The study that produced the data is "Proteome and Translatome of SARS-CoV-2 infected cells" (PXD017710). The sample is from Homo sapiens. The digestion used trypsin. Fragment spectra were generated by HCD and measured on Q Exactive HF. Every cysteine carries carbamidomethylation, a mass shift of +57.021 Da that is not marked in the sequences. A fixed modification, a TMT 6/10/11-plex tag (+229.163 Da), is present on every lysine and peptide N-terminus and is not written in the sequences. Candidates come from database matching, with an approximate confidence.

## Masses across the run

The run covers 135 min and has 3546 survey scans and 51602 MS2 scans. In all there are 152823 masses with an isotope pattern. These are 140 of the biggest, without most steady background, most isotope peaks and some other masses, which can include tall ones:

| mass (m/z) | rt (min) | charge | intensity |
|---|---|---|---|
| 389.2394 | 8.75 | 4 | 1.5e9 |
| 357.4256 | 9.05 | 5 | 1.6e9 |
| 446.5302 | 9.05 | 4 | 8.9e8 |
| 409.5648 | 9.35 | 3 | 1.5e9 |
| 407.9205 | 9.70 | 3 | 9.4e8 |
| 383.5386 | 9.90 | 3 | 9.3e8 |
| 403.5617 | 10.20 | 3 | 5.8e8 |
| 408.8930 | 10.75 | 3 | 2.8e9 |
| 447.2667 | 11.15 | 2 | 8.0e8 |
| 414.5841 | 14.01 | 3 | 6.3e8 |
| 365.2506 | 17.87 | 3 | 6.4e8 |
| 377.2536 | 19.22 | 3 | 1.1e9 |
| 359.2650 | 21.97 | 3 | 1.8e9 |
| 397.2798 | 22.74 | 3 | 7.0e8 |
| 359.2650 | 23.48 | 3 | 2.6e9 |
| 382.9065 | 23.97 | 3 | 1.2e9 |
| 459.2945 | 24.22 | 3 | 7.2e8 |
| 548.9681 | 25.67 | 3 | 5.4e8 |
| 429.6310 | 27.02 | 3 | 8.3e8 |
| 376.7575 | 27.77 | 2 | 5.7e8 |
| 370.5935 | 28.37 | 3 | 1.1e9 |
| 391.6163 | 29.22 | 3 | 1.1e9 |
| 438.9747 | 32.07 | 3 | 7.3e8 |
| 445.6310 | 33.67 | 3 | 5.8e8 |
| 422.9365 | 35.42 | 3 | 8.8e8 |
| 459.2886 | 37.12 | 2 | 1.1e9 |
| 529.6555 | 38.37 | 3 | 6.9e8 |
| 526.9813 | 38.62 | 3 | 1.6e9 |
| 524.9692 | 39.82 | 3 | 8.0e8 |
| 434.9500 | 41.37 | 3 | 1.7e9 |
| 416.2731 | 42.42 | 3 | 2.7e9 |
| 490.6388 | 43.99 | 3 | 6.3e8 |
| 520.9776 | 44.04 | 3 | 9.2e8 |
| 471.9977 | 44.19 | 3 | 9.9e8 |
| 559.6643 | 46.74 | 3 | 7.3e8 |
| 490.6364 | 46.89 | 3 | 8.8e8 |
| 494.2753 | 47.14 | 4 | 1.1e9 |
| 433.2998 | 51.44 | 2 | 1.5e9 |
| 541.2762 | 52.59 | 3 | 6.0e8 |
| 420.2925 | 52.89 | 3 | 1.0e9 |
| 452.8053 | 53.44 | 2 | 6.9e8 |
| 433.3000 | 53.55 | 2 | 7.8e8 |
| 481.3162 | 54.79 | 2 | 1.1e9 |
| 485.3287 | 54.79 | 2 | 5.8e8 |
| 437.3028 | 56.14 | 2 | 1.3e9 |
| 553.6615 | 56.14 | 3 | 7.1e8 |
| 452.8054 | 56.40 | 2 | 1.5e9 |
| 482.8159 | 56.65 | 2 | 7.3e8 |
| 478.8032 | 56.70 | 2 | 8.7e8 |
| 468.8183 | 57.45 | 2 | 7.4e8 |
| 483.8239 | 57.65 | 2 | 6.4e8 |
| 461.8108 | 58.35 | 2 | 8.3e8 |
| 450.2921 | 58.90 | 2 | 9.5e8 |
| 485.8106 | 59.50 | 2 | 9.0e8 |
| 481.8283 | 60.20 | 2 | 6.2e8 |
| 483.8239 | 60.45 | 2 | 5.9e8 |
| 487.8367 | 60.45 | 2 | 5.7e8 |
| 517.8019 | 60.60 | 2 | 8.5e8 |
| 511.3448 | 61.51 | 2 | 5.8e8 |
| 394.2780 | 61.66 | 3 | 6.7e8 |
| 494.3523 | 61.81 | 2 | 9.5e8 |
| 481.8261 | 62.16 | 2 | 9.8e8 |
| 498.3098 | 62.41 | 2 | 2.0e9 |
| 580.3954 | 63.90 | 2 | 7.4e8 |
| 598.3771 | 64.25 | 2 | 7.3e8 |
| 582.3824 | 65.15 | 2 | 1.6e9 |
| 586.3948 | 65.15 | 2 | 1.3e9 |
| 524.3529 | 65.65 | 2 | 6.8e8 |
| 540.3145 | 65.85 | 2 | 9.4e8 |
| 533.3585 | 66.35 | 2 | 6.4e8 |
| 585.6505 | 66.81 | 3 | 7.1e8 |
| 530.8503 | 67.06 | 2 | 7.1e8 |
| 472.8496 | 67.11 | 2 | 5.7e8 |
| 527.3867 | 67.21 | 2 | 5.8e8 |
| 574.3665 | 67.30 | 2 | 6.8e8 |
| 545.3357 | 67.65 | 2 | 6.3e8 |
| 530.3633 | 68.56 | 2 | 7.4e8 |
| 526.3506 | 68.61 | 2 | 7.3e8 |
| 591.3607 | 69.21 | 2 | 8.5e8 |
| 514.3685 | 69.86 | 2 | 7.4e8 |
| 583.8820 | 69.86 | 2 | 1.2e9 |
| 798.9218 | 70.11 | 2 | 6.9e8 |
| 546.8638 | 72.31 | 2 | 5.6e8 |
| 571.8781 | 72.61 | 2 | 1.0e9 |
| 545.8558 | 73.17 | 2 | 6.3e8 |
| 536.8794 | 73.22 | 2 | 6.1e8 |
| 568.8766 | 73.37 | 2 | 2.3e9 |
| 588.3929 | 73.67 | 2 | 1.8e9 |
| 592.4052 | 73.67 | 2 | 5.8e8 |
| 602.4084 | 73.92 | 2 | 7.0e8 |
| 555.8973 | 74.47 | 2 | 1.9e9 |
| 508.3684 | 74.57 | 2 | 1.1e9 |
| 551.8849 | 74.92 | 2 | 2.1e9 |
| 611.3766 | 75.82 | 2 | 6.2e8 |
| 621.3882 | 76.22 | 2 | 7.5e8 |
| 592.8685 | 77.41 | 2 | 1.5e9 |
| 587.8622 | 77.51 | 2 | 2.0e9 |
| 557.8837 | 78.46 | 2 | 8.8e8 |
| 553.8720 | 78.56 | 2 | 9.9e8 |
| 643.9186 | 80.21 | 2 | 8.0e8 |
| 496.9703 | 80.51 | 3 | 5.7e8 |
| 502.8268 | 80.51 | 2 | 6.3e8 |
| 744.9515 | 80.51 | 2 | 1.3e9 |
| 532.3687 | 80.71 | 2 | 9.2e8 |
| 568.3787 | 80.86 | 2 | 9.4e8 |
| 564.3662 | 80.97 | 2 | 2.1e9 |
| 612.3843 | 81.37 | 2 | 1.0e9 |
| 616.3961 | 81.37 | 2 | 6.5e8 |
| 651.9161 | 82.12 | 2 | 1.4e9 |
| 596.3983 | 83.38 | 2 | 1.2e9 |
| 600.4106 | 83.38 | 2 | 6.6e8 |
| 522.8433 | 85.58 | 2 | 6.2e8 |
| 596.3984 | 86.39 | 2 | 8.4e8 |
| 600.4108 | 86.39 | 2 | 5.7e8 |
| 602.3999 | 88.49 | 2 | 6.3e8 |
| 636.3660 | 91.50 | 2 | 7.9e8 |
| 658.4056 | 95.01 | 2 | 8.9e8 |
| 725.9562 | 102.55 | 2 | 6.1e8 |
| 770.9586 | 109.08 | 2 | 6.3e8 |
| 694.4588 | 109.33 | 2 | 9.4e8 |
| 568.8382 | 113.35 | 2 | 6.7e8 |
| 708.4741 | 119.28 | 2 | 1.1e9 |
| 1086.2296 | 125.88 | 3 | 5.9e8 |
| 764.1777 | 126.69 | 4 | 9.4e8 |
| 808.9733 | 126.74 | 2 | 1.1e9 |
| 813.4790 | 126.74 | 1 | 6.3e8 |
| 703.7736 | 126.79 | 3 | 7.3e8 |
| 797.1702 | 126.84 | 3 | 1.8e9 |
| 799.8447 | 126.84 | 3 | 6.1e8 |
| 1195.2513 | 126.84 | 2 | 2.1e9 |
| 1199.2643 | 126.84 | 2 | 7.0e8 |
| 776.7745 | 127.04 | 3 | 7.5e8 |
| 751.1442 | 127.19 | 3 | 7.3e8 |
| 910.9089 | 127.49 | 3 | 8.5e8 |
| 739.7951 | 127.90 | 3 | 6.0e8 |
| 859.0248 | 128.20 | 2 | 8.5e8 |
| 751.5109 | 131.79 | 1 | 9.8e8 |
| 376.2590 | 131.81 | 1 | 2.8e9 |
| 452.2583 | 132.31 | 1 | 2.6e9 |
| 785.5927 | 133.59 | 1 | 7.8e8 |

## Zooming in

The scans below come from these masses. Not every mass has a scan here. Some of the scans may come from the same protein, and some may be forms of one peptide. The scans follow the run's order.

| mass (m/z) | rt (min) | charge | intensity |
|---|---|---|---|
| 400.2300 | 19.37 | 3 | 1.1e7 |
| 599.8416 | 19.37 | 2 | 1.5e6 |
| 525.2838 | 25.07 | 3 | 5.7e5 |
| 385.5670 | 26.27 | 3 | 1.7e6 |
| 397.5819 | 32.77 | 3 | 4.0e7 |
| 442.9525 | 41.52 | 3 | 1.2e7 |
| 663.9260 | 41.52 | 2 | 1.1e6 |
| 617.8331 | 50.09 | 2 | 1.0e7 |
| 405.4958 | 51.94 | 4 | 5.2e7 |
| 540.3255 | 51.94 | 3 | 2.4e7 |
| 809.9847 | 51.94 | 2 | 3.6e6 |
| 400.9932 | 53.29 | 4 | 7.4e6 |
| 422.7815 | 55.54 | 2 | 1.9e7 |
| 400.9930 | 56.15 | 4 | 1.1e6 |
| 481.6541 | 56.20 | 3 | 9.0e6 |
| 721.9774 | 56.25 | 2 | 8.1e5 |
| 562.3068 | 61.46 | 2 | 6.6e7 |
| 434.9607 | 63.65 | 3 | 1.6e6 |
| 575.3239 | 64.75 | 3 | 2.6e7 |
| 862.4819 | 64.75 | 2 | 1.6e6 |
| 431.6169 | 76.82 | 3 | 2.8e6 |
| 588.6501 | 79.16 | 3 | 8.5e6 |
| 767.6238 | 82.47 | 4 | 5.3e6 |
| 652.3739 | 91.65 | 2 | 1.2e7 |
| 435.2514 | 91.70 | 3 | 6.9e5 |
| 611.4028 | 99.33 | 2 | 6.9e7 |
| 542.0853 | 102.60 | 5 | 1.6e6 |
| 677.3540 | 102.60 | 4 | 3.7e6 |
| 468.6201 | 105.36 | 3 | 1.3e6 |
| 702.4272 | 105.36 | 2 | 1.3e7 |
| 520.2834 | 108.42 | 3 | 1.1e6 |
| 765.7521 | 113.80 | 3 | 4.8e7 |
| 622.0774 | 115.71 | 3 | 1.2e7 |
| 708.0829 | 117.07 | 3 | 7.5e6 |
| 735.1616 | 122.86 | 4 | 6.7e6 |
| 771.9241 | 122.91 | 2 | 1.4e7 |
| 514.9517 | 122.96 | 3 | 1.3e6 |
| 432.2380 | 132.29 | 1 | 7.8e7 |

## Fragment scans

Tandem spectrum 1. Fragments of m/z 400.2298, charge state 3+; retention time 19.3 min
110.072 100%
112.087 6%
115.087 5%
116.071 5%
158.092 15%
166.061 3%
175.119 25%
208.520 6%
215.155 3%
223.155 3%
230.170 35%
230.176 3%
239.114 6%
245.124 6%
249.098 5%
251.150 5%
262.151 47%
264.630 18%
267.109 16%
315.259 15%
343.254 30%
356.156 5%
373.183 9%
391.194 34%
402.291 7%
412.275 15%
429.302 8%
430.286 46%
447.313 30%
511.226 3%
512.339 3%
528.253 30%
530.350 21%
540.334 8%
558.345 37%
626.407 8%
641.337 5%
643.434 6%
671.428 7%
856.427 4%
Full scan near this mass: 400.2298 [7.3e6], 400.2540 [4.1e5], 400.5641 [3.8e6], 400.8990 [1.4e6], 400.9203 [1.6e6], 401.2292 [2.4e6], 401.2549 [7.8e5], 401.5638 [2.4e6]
Best hit: LSQLHESR
Reliability: firm
Fragment matches: {"immonium H": 110.072, "y2": 262.151, "b2": 430.286, "b3": 558.345, "tag ion": 230.170, "y3": 391.194, "y4": 528.253, "b1": 343.254, "y1": 175.119, "a3": 530.350, "y4^2": 264.630, "internal-HE": 267.109, "a1": 315.259, "b2-H2O": 412.275, "y1-NH3": 158.092, "y3-H2O": 373.183, "b3-H2O": 540.334, "a2": 402.291, "b4": 671.428, "y2-NH3": 245.124, "a4": 643.434, "internal-HE-CO": 239.114, "immonium R-NH3": 112.087, "y5": 641.337, "internal-HE-H2O": 249.098, "internal-LH": 251.150, "y7": 856.427, "y4-NH3": 511.226, "internal-LH-CO": 223.155}

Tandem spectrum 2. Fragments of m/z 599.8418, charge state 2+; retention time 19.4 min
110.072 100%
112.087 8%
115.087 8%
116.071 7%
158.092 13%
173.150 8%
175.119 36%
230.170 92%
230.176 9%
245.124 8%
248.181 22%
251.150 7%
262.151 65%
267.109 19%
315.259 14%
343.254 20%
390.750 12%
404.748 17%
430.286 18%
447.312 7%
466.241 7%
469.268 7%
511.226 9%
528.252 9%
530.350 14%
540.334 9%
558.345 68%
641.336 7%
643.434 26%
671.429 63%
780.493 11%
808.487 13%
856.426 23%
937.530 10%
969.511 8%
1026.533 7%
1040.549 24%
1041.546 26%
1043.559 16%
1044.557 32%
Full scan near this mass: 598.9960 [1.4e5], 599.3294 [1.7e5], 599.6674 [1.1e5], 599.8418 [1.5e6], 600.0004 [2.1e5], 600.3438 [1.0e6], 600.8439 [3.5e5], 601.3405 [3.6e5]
The same neutral mass as scan 1, in a different charge state and at about the same time. The peaks in common include that scan's b2, b3, b4, y1, y2, y4, y5 and y7.
Best hit: LSQLHESR
Reliability: firm
Fragment matches: {"immonium H": 110.072, "tag ion": 230.170, "b3": 558.345, "y2": 262.151, "b4": 671.429, "y1": 175.119, "a4": 643.434, "y7": 856.426, "b1": 343.254, "internal-HE": 267.109, "b2": 430.286, "b5^2": 404.748, "a3": 530.350, "a1": 315.259, "y1-NH3": 158.092, "b5": 808.487, "a5": 780.493, "b6": 937.530, "y4-NH3": 511.226, "y4": 528.252, "b3-H2O": 540.334, "y2-NH3": 245.124, "immonium R-NH3": 112.087, "y5": 641.336, "internal-SQLH": 466.241, "b6^2": 469.268, "internal-LH": 251.150}

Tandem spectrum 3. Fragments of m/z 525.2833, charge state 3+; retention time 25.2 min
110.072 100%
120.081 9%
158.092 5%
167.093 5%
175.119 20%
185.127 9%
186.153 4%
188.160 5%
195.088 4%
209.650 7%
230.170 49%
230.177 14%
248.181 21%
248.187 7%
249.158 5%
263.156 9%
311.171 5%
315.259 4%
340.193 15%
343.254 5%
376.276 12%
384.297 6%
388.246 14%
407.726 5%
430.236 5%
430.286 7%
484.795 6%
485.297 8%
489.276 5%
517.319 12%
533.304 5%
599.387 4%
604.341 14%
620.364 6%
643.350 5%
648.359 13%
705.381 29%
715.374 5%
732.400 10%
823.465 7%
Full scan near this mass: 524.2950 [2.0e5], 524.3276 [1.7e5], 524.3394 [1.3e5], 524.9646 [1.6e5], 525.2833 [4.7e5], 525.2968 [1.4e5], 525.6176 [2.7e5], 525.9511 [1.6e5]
Best hit: LSSMGHQATGTVR
Reliability: firm
Fragment matches: {"immonium H": 110.072, "tag ion": 230.170, "b5": 705.381, "y1": 175.119, "y6": 604.341, "b4": 648.359, "b3": 517.319, "y7": 732.400, "b2": 430.286, "a4": 620.364, "b1": 343.254, "internal-GH-CO": 167.093, "y7-NH3": 715.374, "y1-NH3": 158.092, "y5": 533.304, "a1": 315.259, "internal-GH": 195.088}

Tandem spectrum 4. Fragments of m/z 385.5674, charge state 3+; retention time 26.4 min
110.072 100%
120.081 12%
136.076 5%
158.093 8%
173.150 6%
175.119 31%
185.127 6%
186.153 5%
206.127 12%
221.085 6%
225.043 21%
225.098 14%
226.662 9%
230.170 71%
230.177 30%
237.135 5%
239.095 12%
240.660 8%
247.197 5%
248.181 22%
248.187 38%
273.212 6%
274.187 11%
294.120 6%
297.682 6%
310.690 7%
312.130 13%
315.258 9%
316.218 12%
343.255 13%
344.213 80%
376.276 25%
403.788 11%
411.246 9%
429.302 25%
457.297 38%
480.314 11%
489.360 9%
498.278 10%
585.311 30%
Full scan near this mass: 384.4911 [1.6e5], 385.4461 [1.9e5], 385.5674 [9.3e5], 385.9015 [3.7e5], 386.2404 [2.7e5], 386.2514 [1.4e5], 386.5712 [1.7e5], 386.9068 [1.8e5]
Best hit: NLLSSHVR
Reliability: firm
Fragment matches: {"immonium H": 110.072, "b1": 344.213, "tag ion": 230.170, "b2": 457.297, "y1": 175.119, "y5": 585.311, "a2": 429.302, "internal-SH": 225.098, "internal-SSH": 312.130, "a1": 316.218, "y3^2": 206.127, "y2": 274.187, "y4": 498.278, "y3": 411.246, "y1-NH3": 158.093, "internal-SSH-H2O": 294.120, "internal-HV": 237.135}

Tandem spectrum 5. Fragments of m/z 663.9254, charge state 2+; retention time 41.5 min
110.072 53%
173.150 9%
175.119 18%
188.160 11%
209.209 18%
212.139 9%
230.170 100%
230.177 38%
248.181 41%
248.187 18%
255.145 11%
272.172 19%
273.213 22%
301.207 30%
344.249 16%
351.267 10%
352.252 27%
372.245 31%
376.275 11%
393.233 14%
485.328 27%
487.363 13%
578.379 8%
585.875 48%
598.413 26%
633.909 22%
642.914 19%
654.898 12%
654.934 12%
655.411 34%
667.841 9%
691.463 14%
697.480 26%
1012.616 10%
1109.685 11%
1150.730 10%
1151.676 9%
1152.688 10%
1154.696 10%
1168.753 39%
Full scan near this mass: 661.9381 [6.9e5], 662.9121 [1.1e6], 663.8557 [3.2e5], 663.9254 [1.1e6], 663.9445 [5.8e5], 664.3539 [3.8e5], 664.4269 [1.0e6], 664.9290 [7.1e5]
Best hit: AALLVTTRPR
Reliability: firm
Fragment matches: {"tag ion": 230.170, "parent-NH3^2": 655.411, "b2": 372.245, "b1": 301.207, "b3": 485.328, "b4": 598.413, "b5": 697.480, "a1": 273.213, "y2": 272.172, "y1": 175.119, "a2": 344.249, "y2-NH3": 255.145}

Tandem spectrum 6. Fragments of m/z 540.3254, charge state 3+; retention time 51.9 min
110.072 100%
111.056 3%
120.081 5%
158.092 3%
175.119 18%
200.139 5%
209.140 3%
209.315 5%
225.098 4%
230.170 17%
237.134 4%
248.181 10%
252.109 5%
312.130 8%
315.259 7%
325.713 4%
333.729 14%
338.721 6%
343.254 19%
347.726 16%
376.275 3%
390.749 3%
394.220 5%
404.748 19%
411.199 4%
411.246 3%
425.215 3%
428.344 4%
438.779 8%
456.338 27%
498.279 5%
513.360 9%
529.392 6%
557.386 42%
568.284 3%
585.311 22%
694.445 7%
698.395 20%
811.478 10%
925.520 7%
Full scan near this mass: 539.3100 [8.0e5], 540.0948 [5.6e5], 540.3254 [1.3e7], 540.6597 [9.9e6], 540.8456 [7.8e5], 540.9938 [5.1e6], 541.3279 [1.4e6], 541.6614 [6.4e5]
Against scan 4, the neutral mass is about 464.27 Da heavier. The peaks in common include scan 4's y1, y3, y4 and y5.
Best hit: LLTHNLLSSHVR
Reliability: firm
Fragment matches: {"immonium H": 110.072, "b3": 557.386, "b2": 456.338, "y5": 585.311, "y6": 698.395, "b1": 343.254, "b5^2": 404.748, "y1": 175.119, "tag ion": 230.170, "b4^2": 347.726, "y7": 811.478, "internal-SSH": 312.130, "y8": 925.520, "b4": 694.445, "a1": 315.259, "b4-H2O^2": 338.721, "a3": 529.392, "y4": 498.279, "internal-HN": 252.109, "y3-NH3": 394.220, "internal-SH": 225.098, "internal-HV": 237.134, "internal-SSHV": 411.199, "a2": 428.344, "y5-NH3": 568.284, "internal-LSSH": 425.215, "y3": 411.246, "y1-NH3": 158.092, "internal-HV-CO": 209.140}

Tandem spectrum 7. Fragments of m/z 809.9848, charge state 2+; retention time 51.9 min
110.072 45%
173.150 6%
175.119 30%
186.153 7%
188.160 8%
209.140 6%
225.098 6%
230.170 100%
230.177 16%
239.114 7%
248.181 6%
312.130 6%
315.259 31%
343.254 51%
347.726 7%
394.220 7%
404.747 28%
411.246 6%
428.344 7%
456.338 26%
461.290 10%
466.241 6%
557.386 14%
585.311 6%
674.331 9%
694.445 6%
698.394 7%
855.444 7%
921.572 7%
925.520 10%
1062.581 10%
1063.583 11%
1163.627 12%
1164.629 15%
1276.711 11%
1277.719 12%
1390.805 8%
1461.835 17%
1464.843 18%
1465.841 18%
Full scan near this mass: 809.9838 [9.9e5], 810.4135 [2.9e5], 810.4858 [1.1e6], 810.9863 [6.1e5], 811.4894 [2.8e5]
The same neutral mass as scan 6, in a different charge state and at about the same time. Recurring here: scan 6's b2, b3, b4, y1, y3, y5, y6 and y8.
Best hit: LLTHNLLSSHVR
Reliability: firm
Fragment matches: {"tag ion": 230.170, "b1": 343.254, "immonium H": 110.072, "a1": 315.259, "y1": 175.119, "b2": 456.338, "y10+i": 1164.629, "b3": 557.386, "y11+i": 1277.719, "y10": 1163.627, "y9+i": 1063.583, "y11": 1276.711, "y8": 925.520, "y9": 1062.581, "b6^2": 461.290, "internal-TH": 239.114, "y3-NH3": 394.220, "a2": 428.344, "b6": 921.572, "y6": 698.394, "internal-LTHN": 466.241, "internal-SH": 225.098, "internal-SSH": 312.130, "y3": 411.246, "b4": 694.445, "y5": 585.311}

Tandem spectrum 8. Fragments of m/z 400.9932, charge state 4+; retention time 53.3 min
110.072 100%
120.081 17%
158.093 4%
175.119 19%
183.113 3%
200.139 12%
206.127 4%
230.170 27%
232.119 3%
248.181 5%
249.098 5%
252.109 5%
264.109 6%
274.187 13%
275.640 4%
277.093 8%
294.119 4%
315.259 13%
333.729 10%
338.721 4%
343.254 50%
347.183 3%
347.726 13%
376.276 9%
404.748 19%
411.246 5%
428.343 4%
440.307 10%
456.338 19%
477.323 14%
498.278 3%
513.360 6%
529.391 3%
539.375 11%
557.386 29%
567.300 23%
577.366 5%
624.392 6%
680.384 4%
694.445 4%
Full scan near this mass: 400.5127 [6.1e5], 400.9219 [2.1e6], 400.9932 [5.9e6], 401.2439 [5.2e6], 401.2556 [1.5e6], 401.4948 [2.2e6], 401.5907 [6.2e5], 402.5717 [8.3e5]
Against scan 6, the neutral mass is about 18.01 Da lighter. Shared peaks include that scan's b2, b3, b4, b4^2, b5^2, y1, y3 and y4. Moved by the same mass: that scan's y5 to 567.300, y6 to 680.384.
Best hit: LLTHNLLS[Dehydrated]SHVR
Reliability: good
Could also be: LLTHNLLSS[Dehydrated]HVR - speculative
Fragment matches (first sequence): {"immonium H": 110.072, "b1": 343.254, "b3": 557.386, "tag ion": 230.170, "y5": 567.300, "b5^2": 404.748, "b2": 456.338, "y1": 175.119, "a1": 315.259, "y2": 274.187, "b4^2": 347.726, "b3-H2O": 539.375, "y3": 411.246, "internal-HN": 252.109, "y6": 680.384, "a2": 428.343, "y5-NH3^2": 275.640, "b4-H2O^2": 338.721, "y1-NH3": 158.093, "y3^2": 206.127, "internal-S[Dehydrated]SH": 294.119, "b4": 694.445, "internal-LS[Dehydrated]": 183.113, "y4": 498.278, "a3": 529.391}

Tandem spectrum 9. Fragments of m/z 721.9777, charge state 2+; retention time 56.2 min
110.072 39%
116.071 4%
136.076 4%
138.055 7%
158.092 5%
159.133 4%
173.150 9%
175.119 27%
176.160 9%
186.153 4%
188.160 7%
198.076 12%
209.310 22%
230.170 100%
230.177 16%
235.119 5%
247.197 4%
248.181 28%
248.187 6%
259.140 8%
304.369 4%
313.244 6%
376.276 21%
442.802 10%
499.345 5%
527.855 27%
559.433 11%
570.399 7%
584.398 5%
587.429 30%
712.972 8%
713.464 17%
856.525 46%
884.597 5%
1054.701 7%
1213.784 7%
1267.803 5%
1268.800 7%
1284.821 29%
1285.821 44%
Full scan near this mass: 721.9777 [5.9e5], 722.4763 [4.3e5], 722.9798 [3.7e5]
Best hit: KPLSLGITR
Reliability: firm
Fragment matches: {"tag ion": 230.170, "y8": 856.525, "b1": 587.429, "y1": 175.119, "b6^2": 527.855, "parent-NH3^2": 713.464, "a1": 559.433, "b4^2": 442.802, "parent-H2O^2": 712.972, "y2-NH3": 259.140, "b6": 1054.701, "y1-NH3": 158.092, "b4": 884.597, "b7^2": 584.398, "b5^2": 499.345}

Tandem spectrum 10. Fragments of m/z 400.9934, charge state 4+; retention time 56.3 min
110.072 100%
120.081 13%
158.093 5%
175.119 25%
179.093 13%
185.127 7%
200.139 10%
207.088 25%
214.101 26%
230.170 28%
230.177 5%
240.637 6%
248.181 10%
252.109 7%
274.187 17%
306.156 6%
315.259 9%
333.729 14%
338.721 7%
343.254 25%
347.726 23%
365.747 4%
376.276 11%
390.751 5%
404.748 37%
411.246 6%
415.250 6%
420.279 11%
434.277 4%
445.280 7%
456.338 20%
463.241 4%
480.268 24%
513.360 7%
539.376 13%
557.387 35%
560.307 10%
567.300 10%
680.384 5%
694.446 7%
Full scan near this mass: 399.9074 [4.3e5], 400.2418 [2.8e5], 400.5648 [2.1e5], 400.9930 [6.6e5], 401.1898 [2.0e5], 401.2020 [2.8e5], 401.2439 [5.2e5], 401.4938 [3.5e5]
The same precursor as scan 8, but 3 min later. A modification may sit on another residue here, which would move the fragments between the two sites. Shared peaks include scan 8's b4, b4^2, b5^2, y1, y2, y3, y5 and y6.
Best hit: LLTHNLLSS[Dehydrated]HVR
Reliability: good
Fragment matches: {"immonium H": 110.072, "b5^2": 404.748, "b3": 557.387, "tag ion": 230.170, "internal-S[Dehydrated]H": 207.088, "b1": 343.254, "y1": 175.119, "y4": 480.268, "b4^2": 347.726, "b2": 456.338, "y2": 274.187, "internal-S[Dehydrated]H-CO": 179.093, "b3-H2O": 539.376, "y5": 567.300, "a1": 315.259, "b4-H2O^2": 338.721, "b4": 694.446, "internal-HN": 252.109, "internal-S[Dehydrated]HV": 306.156, "y3": 411.246, "y4^2": 240.637, "y6": 680.384, "y1-NH3": 158.093, "y4-NH3": 463.241}

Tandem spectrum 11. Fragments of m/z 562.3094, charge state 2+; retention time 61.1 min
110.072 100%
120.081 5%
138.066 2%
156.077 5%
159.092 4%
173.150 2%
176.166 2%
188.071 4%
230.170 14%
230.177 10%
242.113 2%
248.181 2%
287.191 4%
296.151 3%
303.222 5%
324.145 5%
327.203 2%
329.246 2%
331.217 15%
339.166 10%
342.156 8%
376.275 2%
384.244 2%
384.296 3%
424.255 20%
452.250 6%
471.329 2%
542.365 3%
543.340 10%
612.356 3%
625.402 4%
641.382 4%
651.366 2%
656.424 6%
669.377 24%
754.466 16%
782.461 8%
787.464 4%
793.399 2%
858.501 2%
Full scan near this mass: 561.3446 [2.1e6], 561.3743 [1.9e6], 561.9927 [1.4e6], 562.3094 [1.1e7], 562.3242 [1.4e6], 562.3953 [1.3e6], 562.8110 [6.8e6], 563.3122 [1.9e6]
Best hit: TPPSGLHW
Reliability: good
Fragment matches: {"immonium H": 110.072, "b5": 669.377, "a6": 754.466, "b1": 331.217, "tag ion": 230.170, "internal-PPSG": 339.166, "y2": 342.156, "b6": 782.461, "internal-PPSGL": 452.250, "a1": 303.222, "y2-H2O": 324.145, "immonium W": 159.092, "a5": 641.382, "b4": 612.356, "internal-PSG": 242.113, "b5-H2O": 651.366, "y7": 793.399}

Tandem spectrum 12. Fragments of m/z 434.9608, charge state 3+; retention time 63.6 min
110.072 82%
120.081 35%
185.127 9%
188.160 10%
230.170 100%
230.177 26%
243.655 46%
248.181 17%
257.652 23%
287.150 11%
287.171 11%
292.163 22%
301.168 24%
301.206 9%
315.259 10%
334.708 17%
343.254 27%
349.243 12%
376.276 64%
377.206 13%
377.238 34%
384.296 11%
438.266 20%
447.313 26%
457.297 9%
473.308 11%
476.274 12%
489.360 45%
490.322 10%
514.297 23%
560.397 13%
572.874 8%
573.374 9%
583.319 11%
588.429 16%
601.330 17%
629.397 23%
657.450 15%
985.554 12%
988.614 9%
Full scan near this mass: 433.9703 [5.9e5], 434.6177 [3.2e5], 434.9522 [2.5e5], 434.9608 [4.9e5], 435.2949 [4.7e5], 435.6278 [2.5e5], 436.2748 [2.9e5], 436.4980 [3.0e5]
Best hit: LFRPLAK
Reliability: firm
Fragment matches: {"tag ion": 230.170, "y1": 376.276, "immonium F": 120.081, "b1": 343.254, "y2": 447.313, "b3-NH3": 629.397, "y4": 657.450, "y3": 560.397, "a1": 315.259, "b2": 490.322}

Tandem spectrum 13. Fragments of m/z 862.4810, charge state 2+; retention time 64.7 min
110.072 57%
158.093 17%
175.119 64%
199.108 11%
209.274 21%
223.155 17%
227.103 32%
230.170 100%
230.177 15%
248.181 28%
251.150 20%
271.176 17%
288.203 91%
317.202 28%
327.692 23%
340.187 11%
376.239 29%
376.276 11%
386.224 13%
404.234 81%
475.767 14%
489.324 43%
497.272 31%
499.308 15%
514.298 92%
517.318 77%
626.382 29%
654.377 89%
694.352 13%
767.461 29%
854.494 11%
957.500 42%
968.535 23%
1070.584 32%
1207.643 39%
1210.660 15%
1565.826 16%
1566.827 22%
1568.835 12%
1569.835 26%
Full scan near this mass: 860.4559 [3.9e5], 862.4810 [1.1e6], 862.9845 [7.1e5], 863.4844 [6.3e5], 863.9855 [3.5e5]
Best hit: SSIHISNLEPELR
Reliability: firm
Fragment matches: {"tag ion": 230.170, "y4": 514.298, "y2": 288.203, "b4": 654.377, "b2": 404.234, "b3": 517.318, "y1": 175.119, "immonium H": 110.072, "a3": 489.324, "y8": 957.500, "y10": 1207.643, "internal-EP": 227.103, "y9": 1070.584, "y4-NH3": 497.272, "a2": 376.239, "a4": 626.382, "b5": 767.461, "b1": 317.202, "b7": 968.535, "internal-IH": 251.150, "y1-NH3": 158.093, "internal-IH-CO": 223.155, "y2-NH3": 271.176, "b3-H2O": 499.308, "b9": 1210.660, "b7-H2O^2": 475.767, "b2-H2O": 386.224, "internal-EP-CO": 199.108, "internal-LEP": 340.187, "b6": 854.494}

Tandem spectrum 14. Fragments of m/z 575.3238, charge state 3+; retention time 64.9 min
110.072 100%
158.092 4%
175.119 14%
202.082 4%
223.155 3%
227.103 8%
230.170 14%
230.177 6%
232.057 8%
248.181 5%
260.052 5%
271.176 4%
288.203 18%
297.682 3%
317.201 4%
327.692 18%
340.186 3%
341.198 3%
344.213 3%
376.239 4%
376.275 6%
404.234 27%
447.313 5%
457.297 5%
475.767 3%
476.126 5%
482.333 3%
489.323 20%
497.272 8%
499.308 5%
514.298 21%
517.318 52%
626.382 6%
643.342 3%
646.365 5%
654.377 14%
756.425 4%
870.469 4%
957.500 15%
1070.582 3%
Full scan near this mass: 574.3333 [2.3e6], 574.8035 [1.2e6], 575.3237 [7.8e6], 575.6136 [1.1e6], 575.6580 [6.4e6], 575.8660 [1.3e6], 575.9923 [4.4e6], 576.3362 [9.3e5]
Same neutral mass as scan 13, in a different charge state and at about the same time. Recurring here: scan 13's b2, b3, b4, y1, y2, y4, y8 and y9.
Best hit: SSIHISNLEPELR
Reliability: firm
Fragment matches: {"immonium H": 110.072, "b3": 517.318, "b2": 404.234, "y4": 514.298, "a3": 489.323, "y2": 288.203, "b4^2": 327.692, "y8": 957.500, "b4": 654.377, "tag ion": 230.170, "y1": 175.119, "internal-EP": 227.103, "y4-NH3": 497.272, "a4": 626.382, "b3-H2O": 499.308, "internal-SN": 202.082, "y2-NH3": 271.176, "y6": 756.425, "y1-NH3": 158.092, "b1": 317.201, "y7": 870.469, "a2": 376.239, "internal-LEP": 340.186, "y9": 1070.582, "y5": 643.342, "b7-H2O^2": 475.767}

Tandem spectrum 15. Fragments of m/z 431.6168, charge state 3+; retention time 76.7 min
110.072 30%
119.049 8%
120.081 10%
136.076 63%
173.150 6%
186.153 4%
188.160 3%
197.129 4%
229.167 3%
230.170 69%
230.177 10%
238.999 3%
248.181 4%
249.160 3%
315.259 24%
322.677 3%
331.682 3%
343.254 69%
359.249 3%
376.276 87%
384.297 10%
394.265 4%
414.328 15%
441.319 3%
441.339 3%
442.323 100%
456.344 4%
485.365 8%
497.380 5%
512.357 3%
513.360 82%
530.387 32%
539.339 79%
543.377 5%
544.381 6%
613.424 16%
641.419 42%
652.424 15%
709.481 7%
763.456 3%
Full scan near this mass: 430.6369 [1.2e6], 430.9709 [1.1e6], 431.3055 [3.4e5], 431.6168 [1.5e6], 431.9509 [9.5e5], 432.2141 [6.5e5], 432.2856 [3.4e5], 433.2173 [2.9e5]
Best hit: LVAQLYK
Reliability: firm
Fragment matches: {"b2": 442.323, "y1": 376.276, "b3": 513.360, "y2": 539.339, "tag ion": 230.170, "b1": 343.254, "immonium Y": 136.076, "b4": 641.419, "a1": 315.259, "a4": 613.424, "a2": 414.328, "y3": 652.424, "a3": 485.365, "y4-NH3": 763.456, "y1-NH3": 359.249}

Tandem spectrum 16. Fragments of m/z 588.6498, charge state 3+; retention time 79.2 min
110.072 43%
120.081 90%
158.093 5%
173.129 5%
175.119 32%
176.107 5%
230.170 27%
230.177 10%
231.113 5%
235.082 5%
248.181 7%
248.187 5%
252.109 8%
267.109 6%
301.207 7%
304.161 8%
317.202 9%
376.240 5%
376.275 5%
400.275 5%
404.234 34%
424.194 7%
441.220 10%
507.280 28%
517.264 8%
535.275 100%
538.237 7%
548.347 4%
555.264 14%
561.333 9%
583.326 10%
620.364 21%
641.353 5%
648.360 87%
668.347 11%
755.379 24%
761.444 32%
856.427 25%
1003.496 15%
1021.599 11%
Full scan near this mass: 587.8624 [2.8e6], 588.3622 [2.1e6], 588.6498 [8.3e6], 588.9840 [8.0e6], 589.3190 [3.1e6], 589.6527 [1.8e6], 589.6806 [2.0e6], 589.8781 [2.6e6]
Best hit: SSMILFTSLNHER
Reliability: firm
Fragment matches: {"b3": 535.275, "immonium F": 120.081, "b4": 648.360, "immonium H": 110.072, "b2": 404.234, "b5": 761.444, "y1": 175.119, "a3": 507.280, "tag ion": 230.170, "y7": 856.427, "y6": 755.379, "a4": 620.364, "y8": 1003.496, "y4": 555.264, "y5": 668.347, "y3": 441.220, "b1": 317.202, "y2": 304.161, "b3-H2O": 517.264, "internal-NH": 252.109, "y4-NH3": 538.237, "y3-NH3": 424.194, "internal-HE": 267.109, "y1-NH3": 158.093, "a2": 376.240}

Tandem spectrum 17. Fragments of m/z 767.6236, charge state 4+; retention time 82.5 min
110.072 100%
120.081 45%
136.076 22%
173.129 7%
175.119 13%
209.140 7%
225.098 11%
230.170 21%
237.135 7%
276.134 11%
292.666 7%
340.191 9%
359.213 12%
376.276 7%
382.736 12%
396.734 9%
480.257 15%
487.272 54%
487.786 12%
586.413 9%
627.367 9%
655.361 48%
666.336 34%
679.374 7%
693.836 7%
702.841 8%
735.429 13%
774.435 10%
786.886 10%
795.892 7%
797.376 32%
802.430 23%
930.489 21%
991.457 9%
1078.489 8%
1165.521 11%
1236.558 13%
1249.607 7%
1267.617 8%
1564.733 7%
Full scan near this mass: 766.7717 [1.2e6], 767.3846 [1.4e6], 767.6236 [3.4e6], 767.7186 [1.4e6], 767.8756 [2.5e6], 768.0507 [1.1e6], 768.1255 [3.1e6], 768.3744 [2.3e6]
Best hit: EQPAFQYSSHVSLQASSGHMWGTFR
Reliability: firm
Fragment matches: {"immonium H": 110.072, "b2": 487.272, "b4": 655.361, "immonium F": 120.081, "y5": 666.336, "y6": 797.376, "b5": 802.430, "immonium Y": 136.076, "tag ion": 230.170, "b6": 930.489, "y4": 480.257, "y11": 1236.558, "y1": 175.119, "b1": 359.213, "y10": 1165.521, "internal-FQ": 276.134, "internal-SH": 225.098, "b12-H2O^2": 786.886, "a5": 774.435, "a4": 627.367, "y8": 991.457, "y9": 1078.489, "b10^2": 702.841, "b9": 1267.617, "b12^2": 795.892, "internal-HV-CO": 209.140, "b10-H2O^2": 693.836, "b9-H2O": 1249.607, "y14": 1564.733, "internal-HV": 237.135}

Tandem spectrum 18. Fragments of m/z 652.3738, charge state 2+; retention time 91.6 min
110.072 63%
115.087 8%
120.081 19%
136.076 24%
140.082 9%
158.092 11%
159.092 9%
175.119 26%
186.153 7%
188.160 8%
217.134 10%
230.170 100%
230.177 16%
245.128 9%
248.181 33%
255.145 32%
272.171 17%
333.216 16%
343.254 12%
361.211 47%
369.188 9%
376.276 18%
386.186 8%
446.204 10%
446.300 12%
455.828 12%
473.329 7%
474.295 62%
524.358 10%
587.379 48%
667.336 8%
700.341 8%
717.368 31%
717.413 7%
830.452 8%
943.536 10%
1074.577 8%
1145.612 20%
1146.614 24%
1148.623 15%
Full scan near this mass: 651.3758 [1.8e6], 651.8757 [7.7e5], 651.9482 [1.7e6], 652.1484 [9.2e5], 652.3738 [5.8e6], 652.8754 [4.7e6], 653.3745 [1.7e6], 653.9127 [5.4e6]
Best hit: MLIPFSNPR
Reliability: firm
Fragment matches: {"tag ion": 230.170, "b2": 474.295, "b3": 587.379, "b1": 361.211, "y2-NH3": 255.145, "y6": 717.368, "y1": 175.119, "immonium F": 120.081, "y2": 272.171, "a1": 333.216, "a2": 446.300, "y1-NH3": 158.092, "internal-PF-CO": 217.134, "y8": 943.536, "internal-PFSN": 446.204, "internal-PF": 245.128, "y3-NH3": 369.188, "y6-NH3": 700.341, "y7": 830.452}

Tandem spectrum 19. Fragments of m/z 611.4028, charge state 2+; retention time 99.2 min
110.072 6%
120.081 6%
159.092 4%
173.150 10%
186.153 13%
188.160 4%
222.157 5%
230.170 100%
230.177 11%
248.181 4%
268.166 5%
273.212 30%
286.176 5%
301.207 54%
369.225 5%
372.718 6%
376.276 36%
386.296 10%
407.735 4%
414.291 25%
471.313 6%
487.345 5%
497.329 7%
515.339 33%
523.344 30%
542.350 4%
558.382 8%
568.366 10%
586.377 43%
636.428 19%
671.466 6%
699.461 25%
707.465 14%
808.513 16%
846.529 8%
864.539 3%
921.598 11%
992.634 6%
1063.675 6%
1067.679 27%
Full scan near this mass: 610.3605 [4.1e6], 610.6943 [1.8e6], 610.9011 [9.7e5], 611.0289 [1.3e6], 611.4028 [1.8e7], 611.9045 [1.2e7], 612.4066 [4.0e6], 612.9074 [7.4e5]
Best hit: ALTALFK
Reliability: firm
Fragment matches: {"tag ion": 230.170, "b1": 301.207, "b4": 586.377, "y1": 376.276, "b3": 515.339, "y2": 523.344, "a1": 273.212, "b2": 414.291, "b5": 699.461, "y3": 636.428, "y5": 808.513, "y4": 707.465, "y6": 921.598, "a2": 386.296, "b4-H2O": 568.366, "b6": 846.529, "a4": 558.382, "b3-H2O": 497.329, "immonium F": 120.081, "a5": 671.466, "internal-LTA-H2O": 268.166, "internal-LTA": 286.176, "a3": 487.345}

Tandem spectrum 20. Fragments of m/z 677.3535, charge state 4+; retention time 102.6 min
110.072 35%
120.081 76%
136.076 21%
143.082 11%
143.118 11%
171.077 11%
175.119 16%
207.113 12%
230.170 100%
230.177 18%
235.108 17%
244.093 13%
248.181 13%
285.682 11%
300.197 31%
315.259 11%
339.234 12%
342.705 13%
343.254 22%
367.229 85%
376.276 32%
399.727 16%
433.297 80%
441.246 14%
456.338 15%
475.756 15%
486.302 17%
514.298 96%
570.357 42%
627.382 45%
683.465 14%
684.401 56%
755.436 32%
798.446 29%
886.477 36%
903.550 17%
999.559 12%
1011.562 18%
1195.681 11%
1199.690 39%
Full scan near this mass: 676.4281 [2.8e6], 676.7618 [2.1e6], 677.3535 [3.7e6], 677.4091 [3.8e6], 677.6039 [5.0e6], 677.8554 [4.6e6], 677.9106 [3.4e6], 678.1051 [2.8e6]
Best hit: HFIGNTSMDAGLSFIMANHGK
Reliability: firm
Fragment matches: {"tag ion": 230.170, "b2": 514.298, "b1": 367.229, "y2": 433.297, "immonium F": 120.081, "b4": 684.401, "b3": 627.382, "y3": 570.357, "y6": 886.477, "immonium H": 110.072, "y5": 755.436, "y1": 376.276, "b5": 798.446, "internal-SF": 235.108, "a2": 486.302, "b5^2": 399.727, "b6-H2O^2": 441.246, "internal-DAG": 244.093, "b4^2": 342.705, "a1": 339.234, "y7": 999.559, "internal-SF-CO": 207.113, "y3^2": 285.682}

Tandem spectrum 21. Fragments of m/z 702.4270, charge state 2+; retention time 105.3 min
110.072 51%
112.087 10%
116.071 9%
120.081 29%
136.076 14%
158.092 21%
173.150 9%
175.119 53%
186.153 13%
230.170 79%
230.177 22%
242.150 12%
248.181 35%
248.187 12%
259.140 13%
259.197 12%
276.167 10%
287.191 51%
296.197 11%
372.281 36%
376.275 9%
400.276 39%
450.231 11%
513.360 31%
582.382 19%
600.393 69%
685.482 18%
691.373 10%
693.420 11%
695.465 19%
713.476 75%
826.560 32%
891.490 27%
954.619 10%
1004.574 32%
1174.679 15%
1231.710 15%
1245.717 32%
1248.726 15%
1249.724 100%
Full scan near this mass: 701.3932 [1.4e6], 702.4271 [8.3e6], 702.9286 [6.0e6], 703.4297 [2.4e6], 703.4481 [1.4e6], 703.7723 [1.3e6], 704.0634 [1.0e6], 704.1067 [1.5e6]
Best hit: GILSLIQSSTR
Reliability: firm
Fragment matches: {"tag ion": 230.170, "b5": 713.476, "b4": 600.393, "y1": 175.119, "b1": 287.191, "b2": 400.276, "a2": 372.281, "y9": 1004.574, "b6": 826.560, "b3": 513.360, "y8": 891.490, "y1-NH3": 158.092, "b4-H2O": 582.382, "b5-H2O": 695.465, "a5": 685.482, "y2-NH3": 259.140, "internal-IQ": 242.150, "a1": 259.197, "parent-H2O^2": 693.420, "y4": 450.231, "b7": 954.619, "y6": 691.373, "y2": 276.167, "immonium R-NH3": 112.087}

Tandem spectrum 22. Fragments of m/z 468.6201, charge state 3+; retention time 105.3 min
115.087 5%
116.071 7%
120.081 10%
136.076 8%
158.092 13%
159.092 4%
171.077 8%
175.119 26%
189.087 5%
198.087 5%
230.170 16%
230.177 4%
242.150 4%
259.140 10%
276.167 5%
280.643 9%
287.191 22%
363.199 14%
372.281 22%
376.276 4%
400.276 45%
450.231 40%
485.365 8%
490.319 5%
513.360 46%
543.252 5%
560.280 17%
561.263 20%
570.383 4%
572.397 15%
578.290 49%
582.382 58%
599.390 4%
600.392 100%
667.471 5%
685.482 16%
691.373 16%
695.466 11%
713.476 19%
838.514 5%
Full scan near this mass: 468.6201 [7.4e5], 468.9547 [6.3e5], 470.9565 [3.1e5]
Same neutral mass as scan 21, at another charge and at about the same time. Recurring here: scan 21's b2, b3, b4, b5, y1, y2, y4 and y6.
Best hit: GILSLIQSSTR
Reliability: firm
Fragment matches: {"b4": 600.392, "b4-H2O": 582.382, "y5": 578.290, "b3": 513.360, "b2": 400.276, "y4": 450.231, "y1": 175.119, "a2": 372.281, "b1": 287.191, "y5-NH3": 561.263, "b5": 713.476, "y5-H2O": 560.280, "a5": 685.482, "y6": 691.373, "tag ion": 230.170, "a4": 572.397, "y3": 363.199, "y1-NH3": 158.092, "b5-H2O": 695.466, "y2-NH3": 259.140, "y5-H2O^2": 280.643, "internal-ST-H2O": 171.077, "a3": 485.365, "y2": 276.167, "internal-ST": 189.087, "internal-IQ": 242.150}

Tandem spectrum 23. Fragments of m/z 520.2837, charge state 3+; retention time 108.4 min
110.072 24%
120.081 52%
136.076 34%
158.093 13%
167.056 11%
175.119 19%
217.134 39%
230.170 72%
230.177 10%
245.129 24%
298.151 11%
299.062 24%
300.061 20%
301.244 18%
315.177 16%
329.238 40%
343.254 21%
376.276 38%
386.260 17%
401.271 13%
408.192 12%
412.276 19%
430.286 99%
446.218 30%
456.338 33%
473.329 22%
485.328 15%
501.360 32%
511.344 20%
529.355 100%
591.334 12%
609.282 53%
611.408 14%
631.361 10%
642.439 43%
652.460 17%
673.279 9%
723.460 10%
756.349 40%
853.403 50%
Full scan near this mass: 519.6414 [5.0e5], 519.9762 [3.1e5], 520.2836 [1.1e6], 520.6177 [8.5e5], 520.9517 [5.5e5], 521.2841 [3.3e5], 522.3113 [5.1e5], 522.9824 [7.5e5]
Best hit: VTVIPFYM[Oxidation]GMR
Reliability: fair
Could also be: VTVIPFYMGM[Oxidation]R - speculative
Fragment matches (first sequence): {"b3": 529.355, "b2": 430.286, "tag ion": 230.170, "y5-CH4SO": 609.282, "immonium F": 120.081, "y7-CH4SO": 853.403, "b4": 642.439, "y6-CH4SO": 756.349, "b1": 329.238, "internal-PF-CO": 217.134, "immonium Y": 136.076, "a3": 501.360, "y4-CH4SO": 446.218, "internal-PF": 245.129, "b3-H2O": 511.344, "y1": 175.119, "b2-H2O": 412.276, "a1": 301.244, "y1-NH3": 158.093, "internal-PFY": 408.192, "y5": 673.279}

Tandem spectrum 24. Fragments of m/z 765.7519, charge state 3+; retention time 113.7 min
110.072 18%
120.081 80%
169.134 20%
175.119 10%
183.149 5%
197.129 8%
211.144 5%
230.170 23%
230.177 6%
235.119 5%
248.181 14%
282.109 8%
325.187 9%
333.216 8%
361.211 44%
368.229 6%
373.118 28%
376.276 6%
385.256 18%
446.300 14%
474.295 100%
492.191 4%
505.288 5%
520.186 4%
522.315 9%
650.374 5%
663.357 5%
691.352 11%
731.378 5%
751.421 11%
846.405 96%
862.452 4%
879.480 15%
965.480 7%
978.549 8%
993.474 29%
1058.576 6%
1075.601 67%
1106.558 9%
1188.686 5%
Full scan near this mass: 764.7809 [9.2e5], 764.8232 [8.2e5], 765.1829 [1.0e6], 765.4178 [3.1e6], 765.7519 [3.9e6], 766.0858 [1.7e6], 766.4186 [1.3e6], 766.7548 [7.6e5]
Best hit: unidentified

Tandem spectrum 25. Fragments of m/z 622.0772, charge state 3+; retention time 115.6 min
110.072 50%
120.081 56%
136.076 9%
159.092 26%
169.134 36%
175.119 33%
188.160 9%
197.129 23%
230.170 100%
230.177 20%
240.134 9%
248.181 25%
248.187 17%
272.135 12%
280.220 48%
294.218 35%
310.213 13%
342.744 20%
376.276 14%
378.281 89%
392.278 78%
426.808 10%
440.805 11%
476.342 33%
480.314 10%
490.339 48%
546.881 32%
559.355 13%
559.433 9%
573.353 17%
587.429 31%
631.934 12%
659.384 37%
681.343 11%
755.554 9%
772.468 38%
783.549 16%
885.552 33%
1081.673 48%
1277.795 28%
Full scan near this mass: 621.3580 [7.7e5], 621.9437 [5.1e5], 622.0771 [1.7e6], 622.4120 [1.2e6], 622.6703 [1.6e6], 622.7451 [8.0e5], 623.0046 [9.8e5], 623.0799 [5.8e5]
Best hit: KPVPVLLGSLLNR
Reliability: firm
Fragment matches: {"tag ion": 230.170, "b3^2": 392.278, "b5^2": 490.339, "y10": 1081.673, "y7": 772.468, "y6": 659.384, "internal-PV-CO": 169.134, "b1^2": 294.218, "y8": 885.552, "y1": 175.119, "b6^2": 546.881, "b1": 587.429, "y12": 1277.795, "internal-PV": 197.129, "b2^2": 342.744, "b3": 783.549, "internal-PVL": 310.213, "b8^2": 631.934, "y2-NH3": 272.135, "b4^2": 440.805, "a3": 755.554, "a1": 559.433}

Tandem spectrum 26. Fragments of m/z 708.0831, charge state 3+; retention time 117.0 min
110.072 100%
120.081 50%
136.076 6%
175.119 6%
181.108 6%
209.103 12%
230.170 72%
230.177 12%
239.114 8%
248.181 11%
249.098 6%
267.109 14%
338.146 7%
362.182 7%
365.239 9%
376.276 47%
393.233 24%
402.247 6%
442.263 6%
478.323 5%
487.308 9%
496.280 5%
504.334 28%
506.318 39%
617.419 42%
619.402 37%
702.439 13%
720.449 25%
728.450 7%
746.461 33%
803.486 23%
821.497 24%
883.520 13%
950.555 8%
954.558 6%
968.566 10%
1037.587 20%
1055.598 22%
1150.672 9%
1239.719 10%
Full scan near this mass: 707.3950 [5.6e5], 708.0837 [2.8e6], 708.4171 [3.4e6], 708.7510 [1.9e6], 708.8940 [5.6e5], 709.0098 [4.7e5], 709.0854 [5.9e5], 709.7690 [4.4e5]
Best hit: YLITTFSLAHELQK
Reliability: firm
Fragment matches: {"immonium H": 110.072, "tag ion": 230.170, "immonium F": 120.081, "y1": 376.276, "y3": 617.419, "b2": 506.318, "b3": 619.402, "y4": 746.461, "y2": 504.334, "b4": 720.449, "b5": 821.497, "b1": 393.233, "b5-H2O": 803.486, "b7": 1055.598, "b7-H2O": 1037.587, "internal-HE": 267.109, "b4-H2O": 702.439, "y5": 883.520, "internal-AH": 209.103, "b6": 968.566, "b9": 1239.719, "b8-H2O": 1150.672, "y2-NH3": 487.308, "a1": 365.239, "b6-H2O": 950.555, "internal-HE-CO": 239.114, "internal-AHE": 338.146, "y4-H2O": 728.450, "y6": 954.558, "internal-HE-H2O": 249.098, "y5^2": 442.263, "immonium Y": 136.076, "internal-AH-CO": 181.108, "a2": 478.323}

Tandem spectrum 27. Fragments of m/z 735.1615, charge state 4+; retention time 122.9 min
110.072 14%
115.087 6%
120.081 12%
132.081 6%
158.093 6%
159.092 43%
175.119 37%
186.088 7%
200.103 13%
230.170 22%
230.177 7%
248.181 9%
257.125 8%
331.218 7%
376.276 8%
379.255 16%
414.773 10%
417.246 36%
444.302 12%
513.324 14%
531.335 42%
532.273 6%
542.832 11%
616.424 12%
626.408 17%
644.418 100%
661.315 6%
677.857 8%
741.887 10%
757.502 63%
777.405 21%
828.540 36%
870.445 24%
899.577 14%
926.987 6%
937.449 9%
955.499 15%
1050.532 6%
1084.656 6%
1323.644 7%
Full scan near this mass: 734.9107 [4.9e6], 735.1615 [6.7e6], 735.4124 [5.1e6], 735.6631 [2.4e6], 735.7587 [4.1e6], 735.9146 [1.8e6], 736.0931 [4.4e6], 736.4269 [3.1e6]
Best hit: TLSLLAAQGLWAQTSVLHREDLER picked at isotope +1
Reliability: firm
Fragment matches: {"b4": 644.418, "b5": 757.502, "immonium W": 159.092, "b3": 531.335, "y1": 175.119, "b6": 828.540, "y3": 417.246, "y14^2": 870.445, "tag ion": 230.170, "y13^2": 777.405, "b4-H2O": 626.408, "y16^2": 955.499, "b3-H2O": 513.324, "b7": 899.577, "immonium H": 110.072, "internal-AQ": 200.103, "b2": 444.302, "a4": 616.424, "y12^2": 741.887, "y7-NH3": 937.449, "internal-AQG": 257.125, "y11^2": 677.857, "b1": 331.218, "internal-QG": 186.088, "b9": 1084.656, "y15^2": 926.987, "y8-NH3": 1050.532, "y4": 532.273, "y1-NH3": 158.093, "y5": 661.315}

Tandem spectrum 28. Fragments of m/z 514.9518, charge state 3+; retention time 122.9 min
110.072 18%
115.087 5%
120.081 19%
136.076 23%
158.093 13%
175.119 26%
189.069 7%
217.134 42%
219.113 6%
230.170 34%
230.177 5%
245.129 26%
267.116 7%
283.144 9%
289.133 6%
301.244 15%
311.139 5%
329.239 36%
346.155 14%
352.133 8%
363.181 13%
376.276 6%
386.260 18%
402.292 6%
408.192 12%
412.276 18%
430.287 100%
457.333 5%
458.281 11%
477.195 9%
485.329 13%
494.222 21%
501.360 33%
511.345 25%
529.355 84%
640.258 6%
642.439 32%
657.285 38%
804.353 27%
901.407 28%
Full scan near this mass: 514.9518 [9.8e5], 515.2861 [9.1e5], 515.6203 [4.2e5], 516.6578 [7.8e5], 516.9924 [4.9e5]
Best hit: VTVIPFYMGMR
Reliability: firm
Fragment matches: {"b2": 430.287, "b3": 529.355, "internal-PF-CO": 217.134, "y5": 657.285, "b1": 329.239, "tag ion": 230.170, "a3": 501.360, "b4": 642.439, "y7": 901.407, "y6": 804.353, "y1": 175.119, "internal-PF": 245.129, "b3-H2O": 511.345, "immonium Y": 136.076, "y4": 494.222, "immonium F": 120.081, "b2-H2O": 412.276, "a1": 301.244, "y3-NH3": 346.155, "y3": 363.181, "y1-NH3": 158.093, "internal-PFY": 408.192, "y4-NH3": 477.195, "internal-FY-CO": 283.144, "internal-YMG": 352.133, "internal-MG": 189.069, "y2-NH3": 289.133, "a2": 402.292, "y5-NH3": 640.258, "internal-FY": 311.139}

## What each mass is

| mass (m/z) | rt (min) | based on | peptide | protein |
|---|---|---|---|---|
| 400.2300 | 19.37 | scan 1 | LSQLHESR | EPS15L1 |
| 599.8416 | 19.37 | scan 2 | LSQLHESR | EPS15L1 |
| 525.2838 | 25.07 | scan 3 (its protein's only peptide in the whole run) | LSSMGHQATGTVR | ERCC6 (or a close relative) (rests on one peptide) |
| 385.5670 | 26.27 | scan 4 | NLLSSHVR | TRMT112 |
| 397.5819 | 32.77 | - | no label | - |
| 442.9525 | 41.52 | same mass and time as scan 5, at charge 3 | AALLVTTRPR | NLRP2 (or a close relative) |
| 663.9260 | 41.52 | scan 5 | AALLVTTRPR | NLRP2 (or a close relative) |
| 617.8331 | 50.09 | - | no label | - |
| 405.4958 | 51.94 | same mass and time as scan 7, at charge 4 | LLTHNLLSSHVR | TRMT112 |
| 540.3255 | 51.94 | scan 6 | LLTHNLLSSHVR | TRMT112 |
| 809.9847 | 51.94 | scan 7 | LLTHNLLSSHVR | TRMT112 |
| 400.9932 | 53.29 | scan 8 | LLTHNLLS[Dehydrated]SHVR (site uncertain) | TRMT112 |
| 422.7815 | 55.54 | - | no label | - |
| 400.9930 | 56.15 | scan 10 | LLTHNLLSS[Dehydrated]HVR | TRMT112 |
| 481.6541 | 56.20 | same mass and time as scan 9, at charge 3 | KPLSLGITR | NLRP2 |
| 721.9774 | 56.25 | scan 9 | KPLSLGITR | NLRP2 |
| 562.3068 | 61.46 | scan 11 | TPPSGLHW | POLDIP2 |
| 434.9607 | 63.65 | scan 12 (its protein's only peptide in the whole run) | LFRPLAK | CERS1 (rests on one peptide) |
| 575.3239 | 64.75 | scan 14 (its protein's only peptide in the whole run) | SSIHISNLEPELR | SFXN3 (rests on one peptide) |
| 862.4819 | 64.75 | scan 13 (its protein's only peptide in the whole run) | SSIHISNLEPELR | SFXN3 (rests on one peptide) |
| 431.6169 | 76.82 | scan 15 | LVAQLYK | CS |
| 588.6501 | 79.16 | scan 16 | SSMILFTSLNHER | ATXN10 |
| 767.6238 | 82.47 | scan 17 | EQPAFQYSSHVSLQASSGHMWGTFR | POLDIP2 |
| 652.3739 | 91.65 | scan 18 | MLIPFSNPR | NLRP2 |
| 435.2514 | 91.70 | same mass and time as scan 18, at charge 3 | MLIPFSNPR | NLRP2 |
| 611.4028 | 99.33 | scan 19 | ALTALFK | ATXN10 |
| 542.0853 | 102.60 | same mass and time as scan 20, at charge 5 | HFIGNTSMDAGLSFIMANHGK | TRMT11 |
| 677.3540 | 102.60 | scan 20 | HFIGNTSMDAGLSFIMANHGK | TRMT11 |
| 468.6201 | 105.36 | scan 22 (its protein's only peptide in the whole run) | GILSLIQSSTR | MFF (rests on one peptide) |
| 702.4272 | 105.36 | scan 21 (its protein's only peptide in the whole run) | GILSLIQSSTR | MFF (rests on one peptide) |
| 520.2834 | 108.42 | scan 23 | VTVIPFYM[Oxidation]GMR (site uncertain) | POLDIP2 |
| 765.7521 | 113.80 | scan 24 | no label | - |
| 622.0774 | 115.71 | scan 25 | KPVPVLLGSLLNR | NLRP2 |
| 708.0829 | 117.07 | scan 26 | YLITTFSLAHELQK | NLRP2 |
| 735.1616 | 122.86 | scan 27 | TLSLLAAQGLWAQTSVLHREDLER picked at isotope +1 | NLRP2 |
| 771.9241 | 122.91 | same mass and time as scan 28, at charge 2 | VTVIPFYMGMR | POLDIP2 |
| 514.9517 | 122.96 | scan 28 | VTVIPFYMGMR | POLDIP2 |
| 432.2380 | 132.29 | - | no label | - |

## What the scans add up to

- Scans 4, 6, 7, 8 and 10: 2 peptides of Multifunctional methyltransferase subunit TRM112-like protein (TRMT112, Q9UI30). These scans cover residues 3-14 of its 125 residues.
- Scans 5, 9, 18, 25, 26 and 27: 6 peptides of NACHT, LRR and PYD domains-containing protein 2 (NLRP2, Q9NX02). These scans cover residues 28-41, 104-112, 191-199, 312-324, 330-339 and 449-472 of its 1062 residues. 1 of the peptides could also come from a close relative.
- Scans 11, 17, 23 and 28: 3 peptides of Polymerase delta-interacting protein 2 (POLDIP2, Q9Y2S7). These scans cover residues 243-253, 311-335 and 361-368 of its 368 residues.
- Scans 16 and 19: 2 peptides of Ataxin-10 (ATXN10, Q9UBB4). These scans cover residues 28-34 and 177-189 of its 475 residues.